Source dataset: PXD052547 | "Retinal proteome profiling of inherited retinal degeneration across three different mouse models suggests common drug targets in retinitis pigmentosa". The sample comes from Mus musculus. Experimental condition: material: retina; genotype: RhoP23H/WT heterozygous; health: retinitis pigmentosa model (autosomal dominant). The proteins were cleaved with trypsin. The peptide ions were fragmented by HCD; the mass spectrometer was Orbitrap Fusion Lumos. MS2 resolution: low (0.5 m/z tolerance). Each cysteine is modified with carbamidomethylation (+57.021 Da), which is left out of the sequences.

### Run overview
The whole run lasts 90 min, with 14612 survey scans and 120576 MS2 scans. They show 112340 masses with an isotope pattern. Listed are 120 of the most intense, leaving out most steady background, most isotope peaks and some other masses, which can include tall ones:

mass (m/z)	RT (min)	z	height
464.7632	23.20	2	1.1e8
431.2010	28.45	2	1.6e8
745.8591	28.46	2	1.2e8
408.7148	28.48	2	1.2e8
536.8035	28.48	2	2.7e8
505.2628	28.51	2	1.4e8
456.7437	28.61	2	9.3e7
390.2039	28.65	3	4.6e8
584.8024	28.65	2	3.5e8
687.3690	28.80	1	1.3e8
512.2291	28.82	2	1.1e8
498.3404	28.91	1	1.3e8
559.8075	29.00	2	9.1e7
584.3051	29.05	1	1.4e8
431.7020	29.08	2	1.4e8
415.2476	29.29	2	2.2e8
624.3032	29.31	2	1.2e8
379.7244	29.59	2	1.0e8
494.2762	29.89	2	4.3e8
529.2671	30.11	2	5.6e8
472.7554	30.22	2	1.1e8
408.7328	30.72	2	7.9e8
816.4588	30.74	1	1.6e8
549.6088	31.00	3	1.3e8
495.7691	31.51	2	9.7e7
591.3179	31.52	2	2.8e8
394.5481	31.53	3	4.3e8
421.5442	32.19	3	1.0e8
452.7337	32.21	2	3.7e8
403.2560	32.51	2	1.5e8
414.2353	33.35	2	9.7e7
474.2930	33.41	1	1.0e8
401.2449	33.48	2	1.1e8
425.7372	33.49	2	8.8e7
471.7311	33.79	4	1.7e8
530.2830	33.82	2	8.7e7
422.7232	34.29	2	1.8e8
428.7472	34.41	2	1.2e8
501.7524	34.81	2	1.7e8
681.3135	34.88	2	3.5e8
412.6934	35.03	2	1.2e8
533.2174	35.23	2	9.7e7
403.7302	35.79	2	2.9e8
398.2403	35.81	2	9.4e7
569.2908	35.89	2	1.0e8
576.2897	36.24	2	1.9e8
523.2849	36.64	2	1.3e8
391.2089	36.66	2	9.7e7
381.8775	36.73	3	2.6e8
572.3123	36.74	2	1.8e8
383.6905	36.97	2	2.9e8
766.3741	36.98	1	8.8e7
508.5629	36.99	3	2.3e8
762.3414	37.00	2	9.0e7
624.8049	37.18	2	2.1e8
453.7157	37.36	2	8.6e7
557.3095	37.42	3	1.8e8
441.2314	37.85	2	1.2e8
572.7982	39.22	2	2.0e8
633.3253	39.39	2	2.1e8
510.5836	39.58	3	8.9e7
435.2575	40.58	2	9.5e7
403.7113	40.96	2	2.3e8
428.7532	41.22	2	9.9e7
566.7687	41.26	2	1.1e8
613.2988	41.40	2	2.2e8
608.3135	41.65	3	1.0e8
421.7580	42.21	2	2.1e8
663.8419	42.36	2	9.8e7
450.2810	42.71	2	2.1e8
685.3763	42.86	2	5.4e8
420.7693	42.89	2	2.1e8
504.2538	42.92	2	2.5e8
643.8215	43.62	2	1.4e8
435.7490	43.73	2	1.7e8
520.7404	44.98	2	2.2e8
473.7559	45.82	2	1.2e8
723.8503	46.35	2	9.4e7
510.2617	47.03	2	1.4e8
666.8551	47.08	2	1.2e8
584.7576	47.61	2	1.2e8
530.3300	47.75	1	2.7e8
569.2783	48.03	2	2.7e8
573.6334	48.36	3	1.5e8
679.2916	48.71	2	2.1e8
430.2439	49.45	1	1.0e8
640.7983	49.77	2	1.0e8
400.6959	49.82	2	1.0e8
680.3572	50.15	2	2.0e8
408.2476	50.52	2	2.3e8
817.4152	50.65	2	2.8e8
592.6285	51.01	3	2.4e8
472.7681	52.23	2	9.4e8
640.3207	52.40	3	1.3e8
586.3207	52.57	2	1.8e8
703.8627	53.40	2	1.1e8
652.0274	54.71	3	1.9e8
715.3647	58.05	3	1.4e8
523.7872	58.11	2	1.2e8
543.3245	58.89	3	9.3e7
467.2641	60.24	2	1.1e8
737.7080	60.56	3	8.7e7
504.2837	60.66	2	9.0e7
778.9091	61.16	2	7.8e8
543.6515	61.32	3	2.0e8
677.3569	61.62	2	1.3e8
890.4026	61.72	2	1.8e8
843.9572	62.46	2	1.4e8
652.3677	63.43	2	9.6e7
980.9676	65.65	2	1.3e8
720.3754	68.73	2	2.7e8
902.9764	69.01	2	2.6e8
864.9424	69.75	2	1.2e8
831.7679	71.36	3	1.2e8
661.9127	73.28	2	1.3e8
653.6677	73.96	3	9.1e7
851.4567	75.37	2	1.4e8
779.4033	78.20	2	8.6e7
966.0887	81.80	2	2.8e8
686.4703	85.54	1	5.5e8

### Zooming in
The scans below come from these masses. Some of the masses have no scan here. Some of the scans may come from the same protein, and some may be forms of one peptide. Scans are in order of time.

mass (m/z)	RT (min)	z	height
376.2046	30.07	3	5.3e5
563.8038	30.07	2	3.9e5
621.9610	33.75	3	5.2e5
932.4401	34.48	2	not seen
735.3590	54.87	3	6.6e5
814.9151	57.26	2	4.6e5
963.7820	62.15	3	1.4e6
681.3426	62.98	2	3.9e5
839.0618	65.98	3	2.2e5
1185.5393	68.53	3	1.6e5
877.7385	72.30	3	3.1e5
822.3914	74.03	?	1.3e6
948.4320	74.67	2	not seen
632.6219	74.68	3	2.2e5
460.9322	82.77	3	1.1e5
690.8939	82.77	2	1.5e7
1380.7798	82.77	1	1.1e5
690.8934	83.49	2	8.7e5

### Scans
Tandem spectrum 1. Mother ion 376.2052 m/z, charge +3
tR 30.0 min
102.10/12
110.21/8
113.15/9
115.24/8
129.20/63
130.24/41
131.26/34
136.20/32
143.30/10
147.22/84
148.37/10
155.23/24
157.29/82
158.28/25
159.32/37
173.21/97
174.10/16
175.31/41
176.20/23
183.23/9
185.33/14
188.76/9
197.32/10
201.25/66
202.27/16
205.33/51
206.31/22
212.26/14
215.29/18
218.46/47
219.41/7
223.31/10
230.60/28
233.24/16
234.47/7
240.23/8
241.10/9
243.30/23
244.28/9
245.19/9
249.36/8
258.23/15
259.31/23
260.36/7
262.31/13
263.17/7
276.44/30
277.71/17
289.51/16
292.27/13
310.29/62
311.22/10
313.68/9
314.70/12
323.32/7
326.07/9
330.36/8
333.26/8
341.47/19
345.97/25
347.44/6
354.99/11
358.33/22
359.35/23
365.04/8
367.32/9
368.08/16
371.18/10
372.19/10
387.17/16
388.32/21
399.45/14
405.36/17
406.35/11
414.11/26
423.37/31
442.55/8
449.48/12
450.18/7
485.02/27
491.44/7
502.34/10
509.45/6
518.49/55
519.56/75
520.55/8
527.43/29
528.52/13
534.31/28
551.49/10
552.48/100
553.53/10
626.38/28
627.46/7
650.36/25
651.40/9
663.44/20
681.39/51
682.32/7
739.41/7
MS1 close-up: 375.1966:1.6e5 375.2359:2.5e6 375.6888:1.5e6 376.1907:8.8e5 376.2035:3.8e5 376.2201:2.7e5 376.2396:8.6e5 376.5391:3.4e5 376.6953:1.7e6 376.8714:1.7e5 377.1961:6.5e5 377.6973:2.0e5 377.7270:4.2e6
Likeliest peptide: ASAASLVQHSR, almost certain, 99%
Protein: Retinal guanylyl cyclase 2 (Gucy2f, Q5SDA5)
Annotation: 175.31 is y1 | 262.31 is y2 | 399.45 is y3 | 527.43 is y4 | 626.38 is y5 | 739.41 is y6 | 414.11 is y7²⁺ | 449.48 is y8²⁺ | 485.02 is y9²⁺ | 159.32 is b2 | 388.32 is b5 | 365.04 is b8²⁺ | 157.29 is y1-H2O | 509.45 is y4-H2O | 212.26 is b3-H2O | 110.21 is imm. H | 627.46 is y5 M+1

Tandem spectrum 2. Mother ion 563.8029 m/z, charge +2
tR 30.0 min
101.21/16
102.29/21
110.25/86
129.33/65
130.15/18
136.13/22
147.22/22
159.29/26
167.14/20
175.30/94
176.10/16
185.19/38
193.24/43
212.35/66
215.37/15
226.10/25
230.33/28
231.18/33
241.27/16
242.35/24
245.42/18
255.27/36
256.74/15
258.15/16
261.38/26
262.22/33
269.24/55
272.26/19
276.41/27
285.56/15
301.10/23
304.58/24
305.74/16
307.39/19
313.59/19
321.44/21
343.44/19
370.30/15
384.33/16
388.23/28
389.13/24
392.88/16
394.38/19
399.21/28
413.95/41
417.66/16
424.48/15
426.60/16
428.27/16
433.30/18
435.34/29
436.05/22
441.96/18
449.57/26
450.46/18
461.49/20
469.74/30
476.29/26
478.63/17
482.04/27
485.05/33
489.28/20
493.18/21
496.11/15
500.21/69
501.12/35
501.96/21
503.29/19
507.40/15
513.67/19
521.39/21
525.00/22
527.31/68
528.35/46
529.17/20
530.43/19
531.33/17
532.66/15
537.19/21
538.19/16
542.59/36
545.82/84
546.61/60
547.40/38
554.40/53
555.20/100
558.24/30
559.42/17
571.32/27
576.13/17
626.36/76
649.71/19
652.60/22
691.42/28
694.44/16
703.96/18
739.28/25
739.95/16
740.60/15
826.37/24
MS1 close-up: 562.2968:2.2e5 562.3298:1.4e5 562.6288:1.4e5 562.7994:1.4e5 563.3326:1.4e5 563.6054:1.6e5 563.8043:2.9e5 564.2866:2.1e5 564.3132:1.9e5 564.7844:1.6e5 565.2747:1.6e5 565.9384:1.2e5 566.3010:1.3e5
The same neutral mass as scan 1, in a different charge state and at about the same time. Shared peaks include that scan's b5, y1, y2, y3, y4, y5, y7²⁺ and y9²⁺.
Likeliest peptide: ASAASLVQHSR, almost certain, 99%
Protein: Retinal guanylyl cyclase 2 (Gucy2f, Q5SDA5)
Annotation: 175.30 is y1 | 262.22 is y2 | 399.21 is y3 | 527.31 is y4 | 626.36 is y5 | 413.95 is y7²⁺ | 485.05 is y9²⁺ | 301.10 is b4 | 388.23 is b5 | 370.30 is y6²⁺ or b5-H2O | 555.20 is precursor-H2O²⁺ | 110.25 is imm. H

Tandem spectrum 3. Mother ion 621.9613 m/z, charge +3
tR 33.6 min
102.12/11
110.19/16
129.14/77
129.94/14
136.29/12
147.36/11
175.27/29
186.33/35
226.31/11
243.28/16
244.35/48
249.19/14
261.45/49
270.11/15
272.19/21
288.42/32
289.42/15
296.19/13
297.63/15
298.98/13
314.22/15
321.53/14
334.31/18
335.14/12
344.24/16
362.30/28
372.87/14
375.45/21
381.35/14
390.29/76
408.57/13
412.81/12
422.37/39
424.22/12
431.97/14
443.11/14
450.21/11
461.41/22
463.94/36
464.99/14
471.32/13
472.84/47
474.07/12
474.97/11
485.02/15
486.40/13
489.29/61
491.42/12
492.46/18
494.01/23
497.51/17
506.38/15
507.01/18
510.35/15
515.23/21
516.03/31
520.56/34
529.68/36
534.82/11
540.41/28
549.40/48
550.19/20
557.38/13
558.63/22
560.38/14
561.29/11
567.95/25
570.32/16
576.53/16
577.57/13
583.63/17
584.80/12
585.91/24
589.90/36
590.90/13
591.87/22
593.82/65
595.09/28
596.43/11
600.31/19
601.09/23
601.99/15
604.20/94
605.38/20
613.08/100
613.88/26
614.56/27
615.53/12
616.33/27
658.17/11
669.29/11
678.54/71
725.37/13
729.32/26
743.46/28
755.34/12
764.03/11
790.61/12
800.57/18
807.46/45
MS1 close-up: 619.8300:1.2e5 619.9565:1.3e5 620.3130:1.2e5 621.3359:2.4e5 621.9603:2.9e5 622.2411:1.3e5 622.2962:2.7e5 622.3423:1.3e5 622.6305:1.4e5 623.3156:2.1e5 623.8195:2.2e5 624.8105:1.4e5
Likeliest peptide: KLMHM[+15.9949]ADTIEEGTM[+15.9949]PK, highly likely, 85% / KLM[+15.9949]HMADTIEEGTM[+15.9949]PK, less likely, 15%
Localization is not certain.
Protein: Guanine nucleotide-binding protein G(t) subunit alpha-1 (Gnat1, P20612)
Annotation (best match): 147.36 is y1 | 244.35 is y2 | 549.40 is y5 | 678.54 is y6 | 807.46 is y7 | 604.20 is y11²⁺ | 510.35 is b4 | 422.37 is b7²⁺ | 472.84 is b8²⁺ | 529.68 is b9²⁺ | 593.82 is b10²⁺ | 129.14 is y1-H2O | 110.19 is imm. H

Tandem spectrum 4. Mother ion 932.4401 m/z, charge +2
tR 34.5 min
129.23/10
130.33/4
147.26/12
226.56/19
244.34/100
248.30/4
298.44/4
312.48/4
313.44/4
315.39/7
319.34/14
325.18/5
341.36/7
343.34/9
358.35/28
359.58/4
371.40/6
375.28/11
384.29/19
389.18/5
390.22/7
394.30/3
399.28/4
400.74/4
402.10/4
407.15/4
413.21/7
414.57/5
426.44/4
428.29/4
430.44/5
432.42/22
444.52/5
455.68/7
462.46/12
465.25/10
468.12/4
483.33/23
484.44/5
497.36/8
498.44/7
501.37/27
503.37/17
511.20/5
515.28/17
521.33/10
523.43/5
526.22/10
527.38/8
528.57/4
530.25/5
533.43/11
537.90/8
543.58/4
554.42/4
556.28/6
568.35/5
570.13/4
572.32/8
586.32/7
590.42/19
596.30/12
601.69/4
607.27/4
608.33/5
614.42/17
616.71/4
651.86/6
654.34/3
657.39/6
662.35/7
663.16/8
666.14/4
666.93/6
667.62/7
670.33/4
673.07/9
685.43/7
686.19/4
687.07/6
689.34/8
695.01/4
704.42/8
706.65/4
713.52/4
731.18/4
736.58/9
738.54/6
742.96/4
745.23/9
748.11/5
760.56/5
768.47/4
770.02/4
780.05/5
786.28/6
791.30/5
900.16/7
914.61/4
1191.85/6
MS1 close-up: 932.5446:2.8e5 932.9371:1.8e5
Likeliest peptide: KLM[+15.9949]HM[+15.9949]ADTIEEGTMPK, almost certain, 99%
Protein: Guanine nucleotide-binding protein G(t) subunit alpha-1 (Gnat1, P20612)
Annotation: 147.26 is y1 | 244.34 is y2 | 375.28 is y3 | 533.43 is y5 | 662.35 is y6 | 503.37 is y9²⁺ | 596.30 is y11²⁺ | 389.18 is b3 | 526.22 is b4 | 129.23 is y1-H2O | 358.35 is y3-NH3 | 515.28 is y5-H2O | 371.40 is b3-H2O

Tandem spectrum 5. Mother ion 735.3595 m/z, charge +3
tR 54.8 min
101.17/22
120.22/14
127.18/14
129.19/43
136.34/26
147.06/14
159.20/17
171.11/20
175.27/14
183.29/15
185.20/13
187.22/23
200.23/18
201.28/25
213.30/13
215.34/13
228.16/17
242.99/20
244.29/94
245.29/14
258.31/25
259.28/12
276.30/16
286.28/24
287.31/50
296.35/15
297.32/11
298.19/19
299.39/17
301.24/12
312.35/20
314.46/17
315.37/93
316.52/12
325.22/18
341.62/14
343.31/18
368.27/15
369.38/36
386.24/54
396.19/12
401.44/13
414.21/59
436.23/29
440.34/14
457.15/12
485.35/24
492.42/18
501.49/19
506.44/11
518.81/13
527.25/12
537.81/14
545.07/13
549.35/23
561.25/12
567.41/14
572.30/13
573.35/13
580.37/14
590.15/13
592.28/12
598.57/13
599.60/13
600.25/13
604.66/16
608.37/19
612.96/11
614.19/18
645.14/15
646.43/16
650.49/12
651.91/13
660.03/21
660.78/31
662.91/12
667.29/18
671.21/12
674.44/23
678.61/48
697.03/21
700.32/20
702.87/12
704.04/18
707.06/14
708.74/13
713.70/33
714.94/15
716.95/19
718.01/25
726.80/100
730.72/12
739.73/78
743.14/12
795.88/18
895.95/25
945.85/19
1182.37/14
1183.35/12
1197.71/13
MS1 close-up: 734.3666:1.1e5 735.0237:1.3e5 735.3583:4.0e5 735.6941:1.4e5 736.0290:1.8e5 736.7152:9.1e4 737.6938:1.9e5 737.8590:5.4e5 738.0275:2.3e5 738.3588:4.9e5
Likeliest peptide: GADAVAQISAHYGGVQEICTR selected as M+1, about even, 40% / GADAVAQISAHYGGVQ[+0.9840]EICTR, less likely, 30% / GADAVAQ[+0.9840]ISAHYGGVQEICTR, less likely, 10%
Protein: Plasma membrane calcium-transporting ATPase 4 (Atp2b4, Q6Q477), if the peptide is right
Annotation (best match): 175.27 is y1 | 276.30 is y2 | 436.23 is y3 | 549.35 is y4 | 678.61 is y5 | 660.78 is y11²⁺ | 739.73 is y13²⁺ | 129.19 is b2 | 244.29 is b3 | 315.37 is b4 | 414.21 is b5 | 485.35 is b6 | 258.31 is y2-H2O | 101.17 is a2 | 136.34 is imm. Y

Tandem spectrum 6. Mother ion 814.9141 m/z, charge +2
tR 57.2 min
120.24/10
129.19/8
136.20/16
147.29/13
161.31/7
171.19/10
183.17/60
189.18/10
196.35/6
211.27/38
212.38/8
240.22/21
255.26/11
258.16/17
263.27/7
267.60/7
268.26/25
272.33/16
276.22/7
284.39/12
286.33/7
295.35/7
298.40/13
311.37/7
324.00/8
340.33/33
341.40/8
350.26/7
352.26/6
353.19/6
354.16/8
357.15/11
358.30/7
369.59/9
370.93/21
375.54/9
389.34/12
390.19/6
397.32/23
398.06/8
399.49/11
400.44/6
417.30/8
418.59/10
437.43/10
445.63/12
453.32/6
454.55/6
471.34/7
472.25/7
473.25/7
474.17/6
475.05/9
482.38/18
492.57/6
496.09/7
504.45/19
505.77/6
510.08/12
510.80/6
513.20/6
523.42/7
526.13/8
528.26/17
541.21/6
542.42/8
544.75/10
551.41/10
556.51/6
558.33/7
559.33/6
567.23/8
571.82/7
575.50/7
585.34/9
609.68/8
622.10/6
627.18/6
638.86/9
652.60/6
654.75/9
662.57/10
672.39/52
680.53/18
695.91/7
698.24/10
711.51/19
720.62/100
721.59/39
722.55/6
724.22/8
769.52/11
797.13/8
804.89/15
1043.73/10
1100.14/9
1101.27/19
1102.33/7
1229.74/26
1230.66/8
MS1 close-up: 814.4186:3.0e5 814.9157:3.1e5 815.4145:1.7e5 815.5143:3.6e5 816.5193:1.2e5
Likeliest peptide: TSPIEGLSGNPADLEK selected as M+1, highly likely, 90%
Protein: Plasma membrane calcium-transporting ATPase 4 (Atp2b4, Q6Q477)
Annotation: 147.29 is y1 | 276.22 is y2 | 389.34 is y3 | 504.45 is y4 | 575.50 is y5 | 672.39 is y6 | 1043.73 is y10 | 1229.74 is y12 | 720.62 is y14²⁺ | 189.18 is b2 | 286.33 is b3 | 399.49 is b4 | 528.26 is b5 | 585.34 is b6 | 698.24 is b7 | 129.19 is y1-H2O | 558.33 is y5-NH3 | 769.52 is y7-NH3 | 171.19 is b2-H2O | 268.26 is b3-H2O | 680.53 is b7-H2O | 161.31 is a2 | 258.16 is a3 or y2-H2O | 1230.66 is y12 M+1

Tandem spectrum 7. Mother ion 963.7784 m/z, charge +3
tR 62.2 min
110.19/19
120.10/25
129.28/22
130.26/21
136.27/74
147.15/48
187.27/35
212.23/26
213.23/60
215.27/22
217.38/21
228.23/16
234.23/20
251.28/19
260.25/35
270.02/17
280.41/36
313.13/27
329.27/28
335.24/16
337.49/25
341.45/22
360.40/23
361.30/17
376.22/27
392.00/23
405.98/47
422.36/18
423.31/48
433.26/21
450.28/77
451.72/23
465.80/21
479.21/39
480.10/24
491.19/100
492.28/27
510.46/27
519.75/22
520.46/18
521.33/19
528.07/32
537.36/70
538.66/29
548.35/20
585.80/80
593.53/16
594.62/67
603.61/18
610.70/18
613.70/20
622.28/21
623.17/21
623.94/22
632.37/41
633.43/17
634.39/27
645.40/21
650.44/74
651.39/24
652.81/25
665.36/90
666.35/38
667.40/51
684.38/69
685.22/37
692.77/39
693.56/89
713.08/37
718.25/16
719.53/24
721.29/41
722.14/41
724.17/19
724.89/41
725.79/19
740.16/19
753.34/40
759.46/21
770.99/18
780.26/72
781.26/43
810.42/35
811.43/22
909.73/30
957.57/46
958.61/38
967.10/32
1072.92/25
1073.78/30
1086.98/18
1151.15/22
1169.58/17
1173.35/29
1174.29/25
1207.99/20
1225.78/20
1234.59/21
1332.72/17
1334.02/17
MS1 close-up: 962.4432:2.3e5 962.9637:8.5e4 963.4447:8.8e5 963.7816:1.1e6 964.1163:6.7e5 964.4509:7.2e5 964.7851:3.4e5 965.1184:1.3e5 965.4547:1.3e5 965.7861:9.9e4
Likeliest peptide: KAHLSICFPDYDGPNTYEDAGNYIK selected as M+1, less likely, 35% / KAHLSICFPDYDGPN[+0.9840]TYEDAGNYIK, less likely, 5%
The 1 Da shift has two readings: isotope or deamidation.
Protein: Guanine nucleotide-binding protein G(t) subunit alpha-1 (Gnat1, P20612), if the peptide is right
Annotation (best match): 147.15 is y1 | 260.25 is y2 | 423.31 is y3 | 212.23 is y3²⁺ | 665.36 is y6 | 692.77 is y12²⁺ | 721.29 is y13²⁺ | 450.28 is b4 | 650.44 is b6 | 810.42 is b7 | 405.98 is b7²⁺ | 957.57 is b8 | 479.21 is b8²⁺ | 528.07 is b9²⁺ | 1169.58 is b10 | 1332.72 is b11 | 753.34 is b13²⁺ | 433.26 is b4-NH3 | 422.36 is a4 | 537.36 is y4 or b5 | 110.19 is imm. H | 120.10 is imm. F | 136.27 is imm. Y | 651.39 is b6 M+1 | 666.35 is y6 M+1 | 811.43 is b7 M+1

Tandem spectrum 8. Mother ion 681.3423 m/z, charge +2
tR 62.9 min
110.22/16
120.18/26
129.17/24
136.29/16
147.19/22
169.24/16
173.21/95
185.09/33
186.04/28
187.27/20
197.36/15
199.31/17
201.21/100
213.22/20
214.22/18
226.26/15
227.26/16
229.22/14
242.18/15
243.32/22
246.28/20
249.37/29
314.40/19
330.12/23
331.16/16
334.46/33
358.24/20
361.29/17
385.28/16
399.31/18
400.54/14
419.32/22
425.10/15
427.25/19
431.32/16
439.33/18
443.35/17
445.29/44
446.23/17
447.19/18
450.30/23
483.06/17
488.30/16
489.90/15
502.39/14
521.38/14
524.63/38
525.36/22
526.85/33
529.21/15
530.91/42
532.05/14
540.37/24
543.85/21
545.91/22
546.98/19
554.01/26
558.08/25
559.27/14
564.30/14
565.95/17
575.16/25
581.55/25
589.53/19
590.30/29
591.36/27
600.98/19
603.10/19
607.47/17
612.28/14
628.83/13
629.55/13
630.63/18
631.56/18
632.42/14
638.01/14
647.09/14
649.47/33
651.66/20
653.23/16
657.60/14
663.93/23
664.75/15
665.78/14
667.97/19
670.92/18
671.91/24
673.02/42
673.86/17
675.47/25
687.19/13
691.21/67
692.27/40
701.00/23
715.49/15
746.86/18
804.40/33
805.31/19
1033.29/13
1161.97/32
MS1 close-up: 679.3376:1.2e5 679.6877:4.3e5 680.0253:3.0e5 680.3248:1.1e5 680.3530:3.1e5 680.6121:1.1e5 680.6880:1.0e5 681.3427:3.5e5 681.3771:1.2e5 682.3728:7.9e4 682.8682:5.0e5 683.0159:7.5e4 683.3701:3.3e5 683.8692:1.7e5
Likeliest peptide: SLEDILTNDDVK, almost certain, 99%
Protein: Retinal guanylyl cyclase 2 (Gucy2f, Q5SDA5)
Annotation: 147.19 is y1 | 246.28 is y2 | 361.29 is y3 | 590.30 is y5 | 691.21 is y6 | 804.40 is y7 | 581.55 is y10²⁺ | 638.01 is y11²⁺ | 201.21 is b2 | 330.12 is b3 | 445.29 is b4 | 129.17 is y1-H2O | 229.22 is y2-NH3 | 427.25 is b4-H2O | 540.37 is b5-H2O | 173.21 is a2 | 446.23 is b4 M+1 | 805.31 is y7 M+1

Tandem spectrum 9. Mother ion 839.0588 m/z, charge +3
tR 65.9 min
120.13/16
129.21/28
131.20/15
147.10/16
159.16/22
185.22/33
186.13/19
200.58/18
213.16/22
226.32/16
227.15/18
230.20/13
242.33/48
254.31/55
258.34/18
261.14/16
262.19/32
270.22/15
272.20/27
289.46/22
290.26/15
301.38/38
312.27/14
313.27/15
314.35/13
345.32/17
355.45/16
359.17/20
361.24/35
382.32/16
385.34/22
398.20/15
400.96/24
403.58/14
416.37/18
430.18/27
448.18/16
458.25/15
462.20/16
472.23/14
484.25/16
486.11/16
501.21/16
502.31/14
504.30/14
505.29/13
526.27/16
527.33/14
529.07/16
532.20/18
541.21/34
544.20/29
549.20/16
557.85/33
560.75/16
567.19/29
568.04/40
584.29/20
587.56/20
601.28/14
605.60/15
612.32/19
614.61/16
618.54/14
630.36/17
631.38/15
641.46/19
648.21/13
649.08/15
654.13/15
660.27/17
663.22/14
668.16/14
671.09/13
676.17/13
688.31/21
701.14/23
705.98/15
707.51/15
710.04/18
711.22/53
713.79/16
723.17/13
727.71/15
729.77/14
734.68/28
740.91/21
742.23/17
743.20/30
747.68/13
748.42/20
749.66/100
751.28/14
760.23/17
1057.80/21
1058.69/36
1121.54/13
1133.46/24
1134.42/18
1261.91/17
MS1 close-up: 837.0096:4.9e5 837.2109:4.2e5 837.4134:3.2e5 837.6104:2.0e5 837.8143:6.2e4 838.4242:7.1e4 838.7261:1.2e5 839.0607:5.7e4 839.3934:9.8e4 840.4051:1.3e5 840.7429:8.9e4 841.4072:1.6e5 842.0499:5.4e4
Likeliest peptide: GTLQCEASAVPSAEFQ[+0.9840]WFKDDK, about even, 55% / GTLQCEASAVPSAEFQWFKDDK selected as M+1, about even, 40%
The 1 Da shift has two readings: isotope or deamidation.
Protein: Neurotrimin (Ntm, Q99PJ0)
Annotation (best match): 147.10 is y1 | 262.19 is y2 | 749.66 is y12²⁺ | 1058.69 is y18²⁺ | 272.20 is b3 | 760.23 is b7 | 557.85 is b11²⁺ | 601.28 is b12²⁺ | 359.17 is y3-H2O | 254.31 is b3-H2O | 382.32 is b4-H2O | 131.20 is a2 | 120.13 is imm. F

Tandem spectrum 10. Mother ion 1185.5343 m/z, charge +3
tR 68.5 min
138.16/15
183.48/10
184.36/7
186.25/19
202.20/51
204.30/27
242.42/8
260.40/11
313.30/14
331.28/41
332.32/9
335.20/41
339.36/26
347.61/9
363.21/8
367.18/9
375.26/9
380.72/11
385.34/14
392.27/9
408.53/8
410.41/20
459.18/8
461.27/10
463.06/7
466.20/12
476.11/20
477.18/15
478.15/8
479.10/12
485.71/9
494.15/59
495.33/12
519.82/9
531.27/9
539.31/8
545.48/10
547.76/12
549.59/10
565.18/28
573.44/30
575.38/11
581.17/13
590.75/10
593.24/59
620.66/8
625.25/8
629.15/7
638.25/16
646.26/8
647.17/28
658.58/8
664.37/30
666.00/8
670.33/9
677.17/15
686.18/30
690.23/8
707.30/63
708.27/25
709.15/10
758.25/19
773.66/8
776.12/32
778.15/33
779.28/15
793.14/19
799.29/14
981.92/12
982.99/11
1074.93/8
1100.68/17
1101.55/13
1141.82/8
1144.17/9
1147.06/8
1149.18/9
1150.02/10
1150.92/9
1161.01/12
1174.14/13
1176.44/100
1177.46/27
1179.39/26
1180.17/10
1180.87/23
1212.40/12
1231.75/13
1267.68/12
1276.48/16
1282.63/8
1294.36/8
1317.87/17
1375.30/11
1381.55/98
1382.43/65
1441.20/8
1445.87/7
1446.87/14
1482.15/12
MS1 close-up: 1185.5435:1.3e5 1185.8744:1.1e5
Likeliest peptide: NSEYVAEPIQ[+0.9840]AYIIPSGDAHQSEYIAPCDCR, more likely than not, 65% / NSEYVAEPIQAYIIPSGDAHQ[+0.9840]SEYIAPCDCR, less likely, 10% / NSEYVAEPIQAYIIPSGDAHQSEYIAPCDCR selected as M+1, less likely, 5%
Protein: Xaa-Pro aminopeptidase 1 (Xpnpep1, Q6P1B1), if the peptide is right
Annotation (best match): 335.20 is y2 | 707.30 is y5 | 778.15 is y6 | 981.92 is y17²⁺ | 1176.44 is y20²⁺ | 1212.40 is y21²⁺ | 1276.48 is y22²⁺ | 1381.55 is y24²⁺ | 1482.15 is y26²⁺ | 202.20 is b2 | 331.28 is b3 | 494.15 is b4 | 593.24 is b5 | 664.37 is b6 | 690.23 is y5-NH3 | 575.38 is b5-H2O | 646.26 is b6-H2O | 495.33 is b4 M+1 | 708.27 is y5 M+1 | 779.28 is y6 M+1

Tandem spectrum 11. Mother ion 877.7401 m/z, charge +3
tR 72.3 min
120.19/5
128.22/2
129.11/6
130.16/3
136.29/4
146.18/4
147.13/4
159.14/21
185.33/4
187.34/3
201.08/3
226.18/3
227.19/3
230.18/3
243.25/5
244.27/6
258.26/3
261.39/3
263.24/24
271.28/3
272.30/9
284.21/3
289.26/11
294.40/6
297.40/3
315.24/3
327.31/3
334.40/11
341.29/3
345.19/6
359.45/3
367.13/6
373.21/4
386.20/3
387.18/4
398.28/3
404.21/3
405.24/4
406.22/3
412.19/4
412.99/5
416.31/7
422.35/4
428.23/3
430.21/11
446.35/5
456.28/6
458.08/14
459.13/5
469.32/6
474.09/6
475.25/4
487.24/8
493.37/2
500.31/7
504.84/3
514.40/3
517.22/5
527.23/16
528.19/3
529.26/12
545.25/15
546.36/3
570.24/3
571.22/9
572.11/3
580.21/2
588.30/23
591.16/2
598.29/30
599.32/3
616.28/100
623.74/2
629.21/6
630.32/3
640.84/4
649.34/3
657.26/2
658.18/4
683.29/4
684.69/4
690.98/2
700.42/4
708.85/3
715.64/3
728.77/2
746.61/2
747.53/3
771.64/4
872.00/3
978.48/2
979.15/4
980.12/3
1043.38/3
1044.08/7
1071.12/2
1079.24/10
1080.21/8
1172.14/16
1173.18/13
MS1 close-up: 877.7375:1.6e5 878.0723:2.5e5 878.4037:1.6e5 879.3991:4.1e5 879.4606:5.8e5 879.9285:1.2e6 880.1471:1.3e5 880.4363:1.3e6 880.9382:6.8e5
Likeliest peptide: QCWAEASEQRPTFDEIFNQFK, almost certain, 99%
Protein: Retinal guanylyl cyclase 2 (Gucy2f, Q5SDA5)
Annotation: 147.13 is y1 | 422.35 is y3 | 683.29 is y5 | 1079.24 is y18²⁺ | 1172.14 is y19²⁺ | 289.26 is b2 | 458.08 is b3-NH3 | 529.26 is b4-NH3 | 120.19 is imm. F | 159.14 is imm. W | 459.13 is b3-NH3 M+1

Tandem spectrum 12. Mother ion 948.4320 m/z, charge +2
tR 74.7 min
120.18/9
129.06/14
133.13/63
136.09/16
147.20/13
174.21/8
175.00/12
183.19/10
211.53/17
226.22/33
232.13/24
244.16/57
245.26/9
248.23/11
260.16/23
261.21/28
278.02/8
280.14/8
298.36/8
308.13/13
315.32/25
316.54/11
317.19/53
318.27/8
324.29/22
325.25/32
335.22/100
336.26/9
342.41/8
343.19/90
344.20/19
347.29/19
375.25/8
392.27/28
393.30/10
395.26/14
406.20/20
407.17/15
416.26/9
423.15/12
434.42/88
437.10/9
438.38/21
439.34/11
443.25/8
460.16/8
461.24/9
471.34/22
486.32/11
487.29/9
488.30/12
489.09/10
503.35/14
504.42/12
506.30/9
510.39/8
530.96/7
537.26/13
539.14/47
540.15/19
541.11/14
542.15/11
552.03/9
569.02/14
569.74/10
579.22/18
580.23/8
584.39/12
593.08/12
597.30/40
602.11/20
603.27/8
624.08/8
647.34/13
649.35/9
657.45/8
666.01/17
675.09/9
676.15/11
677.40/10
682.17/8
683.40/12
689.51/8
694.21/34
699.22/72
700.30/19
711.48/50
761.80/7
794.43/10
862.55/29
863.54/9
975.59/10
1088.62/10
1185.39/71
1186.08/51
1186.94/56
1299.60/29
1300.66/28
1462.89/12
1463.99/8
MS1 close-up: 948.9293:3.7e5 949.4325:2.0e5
Likeliest peptide: SSCVYNPIIYCFMNK, almost certain, 99%
Protein: Short-wave-sensitive opsin 1 (Opn1sw, P51491)
Annotation: 261.21 is y2 | 392.27 is y3 | 539.14 is y4 | 699.22 is y5 | 862.55 is y6 | 975.59 is y7 | 488.30 is y7²⁺ | 1088.62 is y8 | 1185.39 is y9 | 1299.60 is y10 | 1462.89 is y11 | 175.00 is b2 | 335.22 is b3 | 434.42 is b4 | 597.30 is b5 | 711.48 is b6 | 244.16 is y2-NH3 | 375.25 is y3-NH3 | 317.19 is b3-H2O | 416.26 is b4-H2O | 579.22 is b5-H2O | 694.21 is b6-NH3 | 406.20 is a4 | 683.40 is a6 | 147.20 is y1 or a2 | 120.18 is imm. F | 136.09 is imm. Y | 393.30 is y3 M+1 | 540.15 is y4 M+1 | 580.23 is b5-H2O M+1 | 700.30 is y5 M+1 | 863.54 is y6 M+1 | 1300.66 is y10 M+1 | 1463.99 is y11 M+1

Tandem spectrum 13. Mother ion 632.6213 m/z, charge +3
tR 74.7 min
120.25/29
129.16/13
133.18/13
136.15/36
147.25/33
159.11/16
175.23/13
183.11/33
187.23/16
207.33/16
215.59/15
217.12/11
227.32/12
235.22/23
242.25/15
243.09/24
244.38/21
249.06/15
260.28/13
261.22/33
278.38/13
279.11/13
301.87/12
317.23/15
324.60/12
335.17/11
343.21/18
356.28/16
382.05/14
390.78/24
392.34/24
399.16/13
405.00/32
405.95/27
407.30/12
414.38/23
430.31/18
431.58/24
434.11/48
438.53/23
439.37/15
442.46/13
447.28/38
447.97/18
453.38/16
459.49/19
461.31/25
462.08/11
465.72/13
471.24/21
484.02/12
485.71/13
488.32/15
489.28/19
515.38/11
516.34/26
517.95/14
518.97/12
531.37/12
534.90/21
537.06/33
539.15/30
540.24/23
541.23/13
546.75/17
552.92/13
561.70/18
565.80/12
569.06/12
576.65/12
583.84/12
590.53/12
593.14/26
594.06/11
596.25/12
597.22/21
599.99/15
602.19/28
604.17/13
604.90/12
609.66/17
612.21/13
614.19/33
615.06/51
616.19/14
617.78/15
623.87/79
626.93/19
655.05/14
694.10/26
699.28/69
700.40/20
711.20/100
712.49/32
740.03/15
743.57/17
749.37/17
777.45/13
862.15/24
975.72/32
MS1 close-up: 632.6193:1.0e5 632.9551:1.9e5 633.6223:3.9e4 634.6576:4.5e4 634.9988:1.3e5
Same neutral mass as scan 12, in a different charge state and at about the same time. The peaks in common include scan 12's b4, b5, b6, y2, y3, y4, y5 and y7²⁺.
Likeliest peptide: SSCVYNPIIYCFMNK, almost certain, 99%
Protein: Short-wave-sensitive opsin 1 (Opn1sw, P51491)
Annotation: 147.25 is y1 | 261.22 is y2 | 392.34 is y3 | 539.15 is y4 | 699.28 is y5 | 488.32 is y7²⁺ | 335.17 is b3 | 434.11 is b4 | 597.22 is b5 | 711.20 is b6 | 405.00 is b7²⁺ | 461.31 is b8²⁺ | 517.95 is b9²⁺ | 120.25 is imm. F | 136.15 is imm. Y | 700.40 is y5 M+1

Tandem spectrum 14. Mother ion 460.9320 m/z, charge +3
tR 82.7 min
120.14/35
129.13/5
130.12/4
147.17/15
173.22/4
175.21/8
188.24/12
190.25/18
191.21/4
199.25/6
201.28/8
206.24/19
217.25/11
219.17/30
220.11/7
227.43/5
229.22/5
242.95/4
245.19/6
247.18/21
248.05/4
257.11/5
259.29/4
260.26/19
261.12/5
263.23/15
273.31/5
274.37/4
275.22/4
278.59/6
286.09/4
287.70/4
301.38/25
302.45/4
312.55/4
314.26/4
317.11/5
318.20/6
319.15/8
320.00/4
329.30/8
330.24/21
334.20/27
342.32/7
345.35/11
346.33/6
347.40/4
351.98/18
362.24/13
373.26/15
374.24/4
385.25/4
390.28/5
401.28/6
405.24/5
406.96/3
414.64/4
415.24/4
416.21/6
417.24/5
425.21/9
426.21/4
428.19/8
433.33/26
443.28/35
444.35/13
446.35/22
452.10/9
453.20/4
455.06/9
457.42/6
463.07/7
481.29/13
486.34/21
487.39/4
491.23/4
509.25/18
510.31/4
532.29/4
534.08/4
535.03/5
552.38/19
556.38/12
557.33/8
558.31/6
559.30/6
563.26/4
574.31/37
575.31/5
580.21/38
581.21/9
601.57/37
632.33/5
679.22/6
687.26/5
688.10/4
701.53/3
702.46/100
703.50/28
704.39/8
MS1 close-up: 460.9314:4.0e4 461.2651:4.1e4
Likeliest peptide: FVFDAVTDIIIK, almost certain, 99%
Protein: Guanine nucleotide-binding protein G(t) subunit alpha-1 (Gnat1, P20612) (or a close relative)
Annotation: 147.17 is y1 | 260.26 is y2 | 373.26 is y3 | 486.34 is y4 | 601.57 is y5 | 301.38 is y5²⁺ | 702.46 is y6 | 351.98 is y6²⁺ | 247.18 is b2 | 509.25 is b4 | 580.21 is b5 | 219.17 is a2 | 481.29 is a4 | 552.38 is b10-H2O²⁺ or a5 | 455.06 is precursor-H2O³⁺ | 120.14 is imm. F | 374.24 is y3 M+1 | 487.39 is y4 M+1 | 510.31 is b4 M+1 | 581.21 is b5 M+1 | 703.50 is y6 M+1

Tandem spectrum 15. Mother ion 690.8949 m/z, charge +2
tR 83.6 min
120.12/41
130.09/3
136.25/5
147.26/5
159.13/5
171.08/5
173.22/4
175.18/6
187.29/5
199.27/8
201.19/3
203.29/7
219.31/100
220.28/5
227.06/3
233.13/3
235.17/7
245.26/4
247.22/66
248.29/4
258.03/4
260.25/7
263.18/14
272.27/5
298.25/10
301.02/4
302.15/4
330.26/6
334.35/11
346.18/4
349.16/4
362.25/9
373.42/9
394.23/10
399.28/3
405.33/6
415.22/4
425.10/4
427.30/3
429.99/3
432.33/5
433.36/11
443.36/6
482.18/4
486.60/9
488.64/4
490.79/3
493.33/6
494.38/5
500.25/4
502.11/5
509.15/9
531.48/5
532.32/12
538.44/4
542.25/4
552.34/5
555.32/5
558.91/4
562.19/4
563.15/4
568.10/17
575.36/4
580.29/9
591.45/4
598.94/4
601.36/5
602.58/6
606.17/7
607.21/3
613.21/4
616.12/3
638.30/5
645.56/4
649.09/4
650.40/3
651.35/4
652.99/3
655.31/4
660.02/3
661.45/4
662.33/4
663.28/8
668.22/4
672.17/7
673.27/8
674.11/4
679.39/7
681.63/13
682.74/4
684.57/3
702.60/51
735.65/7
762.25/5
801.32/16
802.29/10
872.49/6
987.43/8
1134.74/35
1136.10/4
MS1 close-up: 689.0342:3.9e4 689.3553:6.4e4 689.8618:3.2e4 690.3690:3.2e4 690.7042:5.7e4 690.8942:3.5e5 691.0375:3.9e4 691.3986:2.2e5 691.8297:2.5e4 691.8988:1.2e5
Same neutral mass as scan 14, in a different charge state. The peaks in common include that scan's b4, b5, y1, y2, y3, y4, y5 and y6.
Likeliest peptide: FVFDAVTDIIIK, almost certain, 99%
Protein: Guanine nucleotide-binding protein G(t) subunit alpha-1 (Gnat1, P20612) (or a close relative)
Annotation: 147.26 is y1 | 260.25 is y2 | 373.42 is y3 | 486.60 is y4 | 601.36 is y5 | 702.60 is y6 | 801.32 is y7 | 872.49 is y8 | 987.43 is y9 | 1134.74 is y10 | 568.10 is y10²⁺ | 247.22 is b2 | 394.23 is b3 | 509.15 is b4 | 580.29 is b5 | 679.39 is b6 | 130.09 is y1-NH3 | 661.45 is b6-H2O | 219.31 is a2 | 552.34 is a5 | 681.63 is precursor-H2O²⁺ | 802.29 is y7 M+1

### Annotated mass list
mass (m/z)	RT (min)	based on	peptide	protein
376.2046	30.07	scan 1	ASAASLVQHSR	Gucy2f
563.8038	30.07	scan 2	ASAASLVQHSR	Gucy2f
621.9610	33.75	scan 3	KLMHM[+15.9949]ADTIEEGTM[+15.9949]PK (site uncertain)	Gnat1
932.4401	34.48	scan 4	KLM[+15.9949]HM[+15.9949]ADTIEEGTMPK	Gnat1
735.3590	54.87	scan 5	GADAVAQISAHYGGVQEICTR selected as M+1 (only a guess)	Atp2b4, if the peptide is right
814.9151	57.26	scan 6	TSPIEGLSGNPADLEK selected as M+1	Atp2b4
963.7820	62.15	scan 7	KAHLSICFPDYDGPNTYEDAGNYIK selected as M+1 (only a guess)	Gnat1, if the peptide is right
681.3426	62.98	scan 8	SLEDILTNDDVK	Gucy2f
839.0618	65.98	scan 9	GTLQCEASAVPSAEFQ[+0.9840]WFKDDK (uncertain)	Ntm
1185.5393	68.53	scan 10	NSEYVAEPIQ[+0.9840]AYIIPSGDAHQSEYIAPCDCR (uncertain)	Xpnpep1, if the peptide is right
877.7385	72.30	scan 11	QCWAEASEQRPTFDEIFNQFK	Gucy2f
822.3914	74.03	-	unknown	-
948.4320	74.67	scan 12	SSCVYNPIIYCFMNK	Opn1sw
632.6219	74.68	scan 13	SSCVYNPIIYCFMNK	Opn1sw
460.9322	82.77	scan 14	FVFDAVTDIIIK	Gnat1 (or a close relative)
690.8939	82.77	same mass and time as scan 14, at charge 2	FVFDAVTDIIIK	Gnat1 (or a close relative)
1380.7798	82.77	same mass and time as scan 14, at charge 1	FVFDAVTDIIIK	Gnat1 (or a close relative)
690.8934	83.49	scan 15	FVFDAVTDIIIK	Gnat1 (or a close relative)

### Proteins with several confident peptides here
- Scans 1, 2, 8 and 11: 3 peptides of Retinal guanylyl cyclase 2 (Gucy2f, Q5SDA5). These scans cover residues 373-383, 630-641 and 790-810 of its 1108 residues.
- Scans 3, 4, 14 and 15: 2 peptides of Guanine nucleotide-binding protein G(t) subunit alpha-1 (Gnat1, P20612). These scans cover residues 102-117 and 330-341 of its 350 residues. 1 of the peptides could also come from a close relative. Scan 7 may belong here too.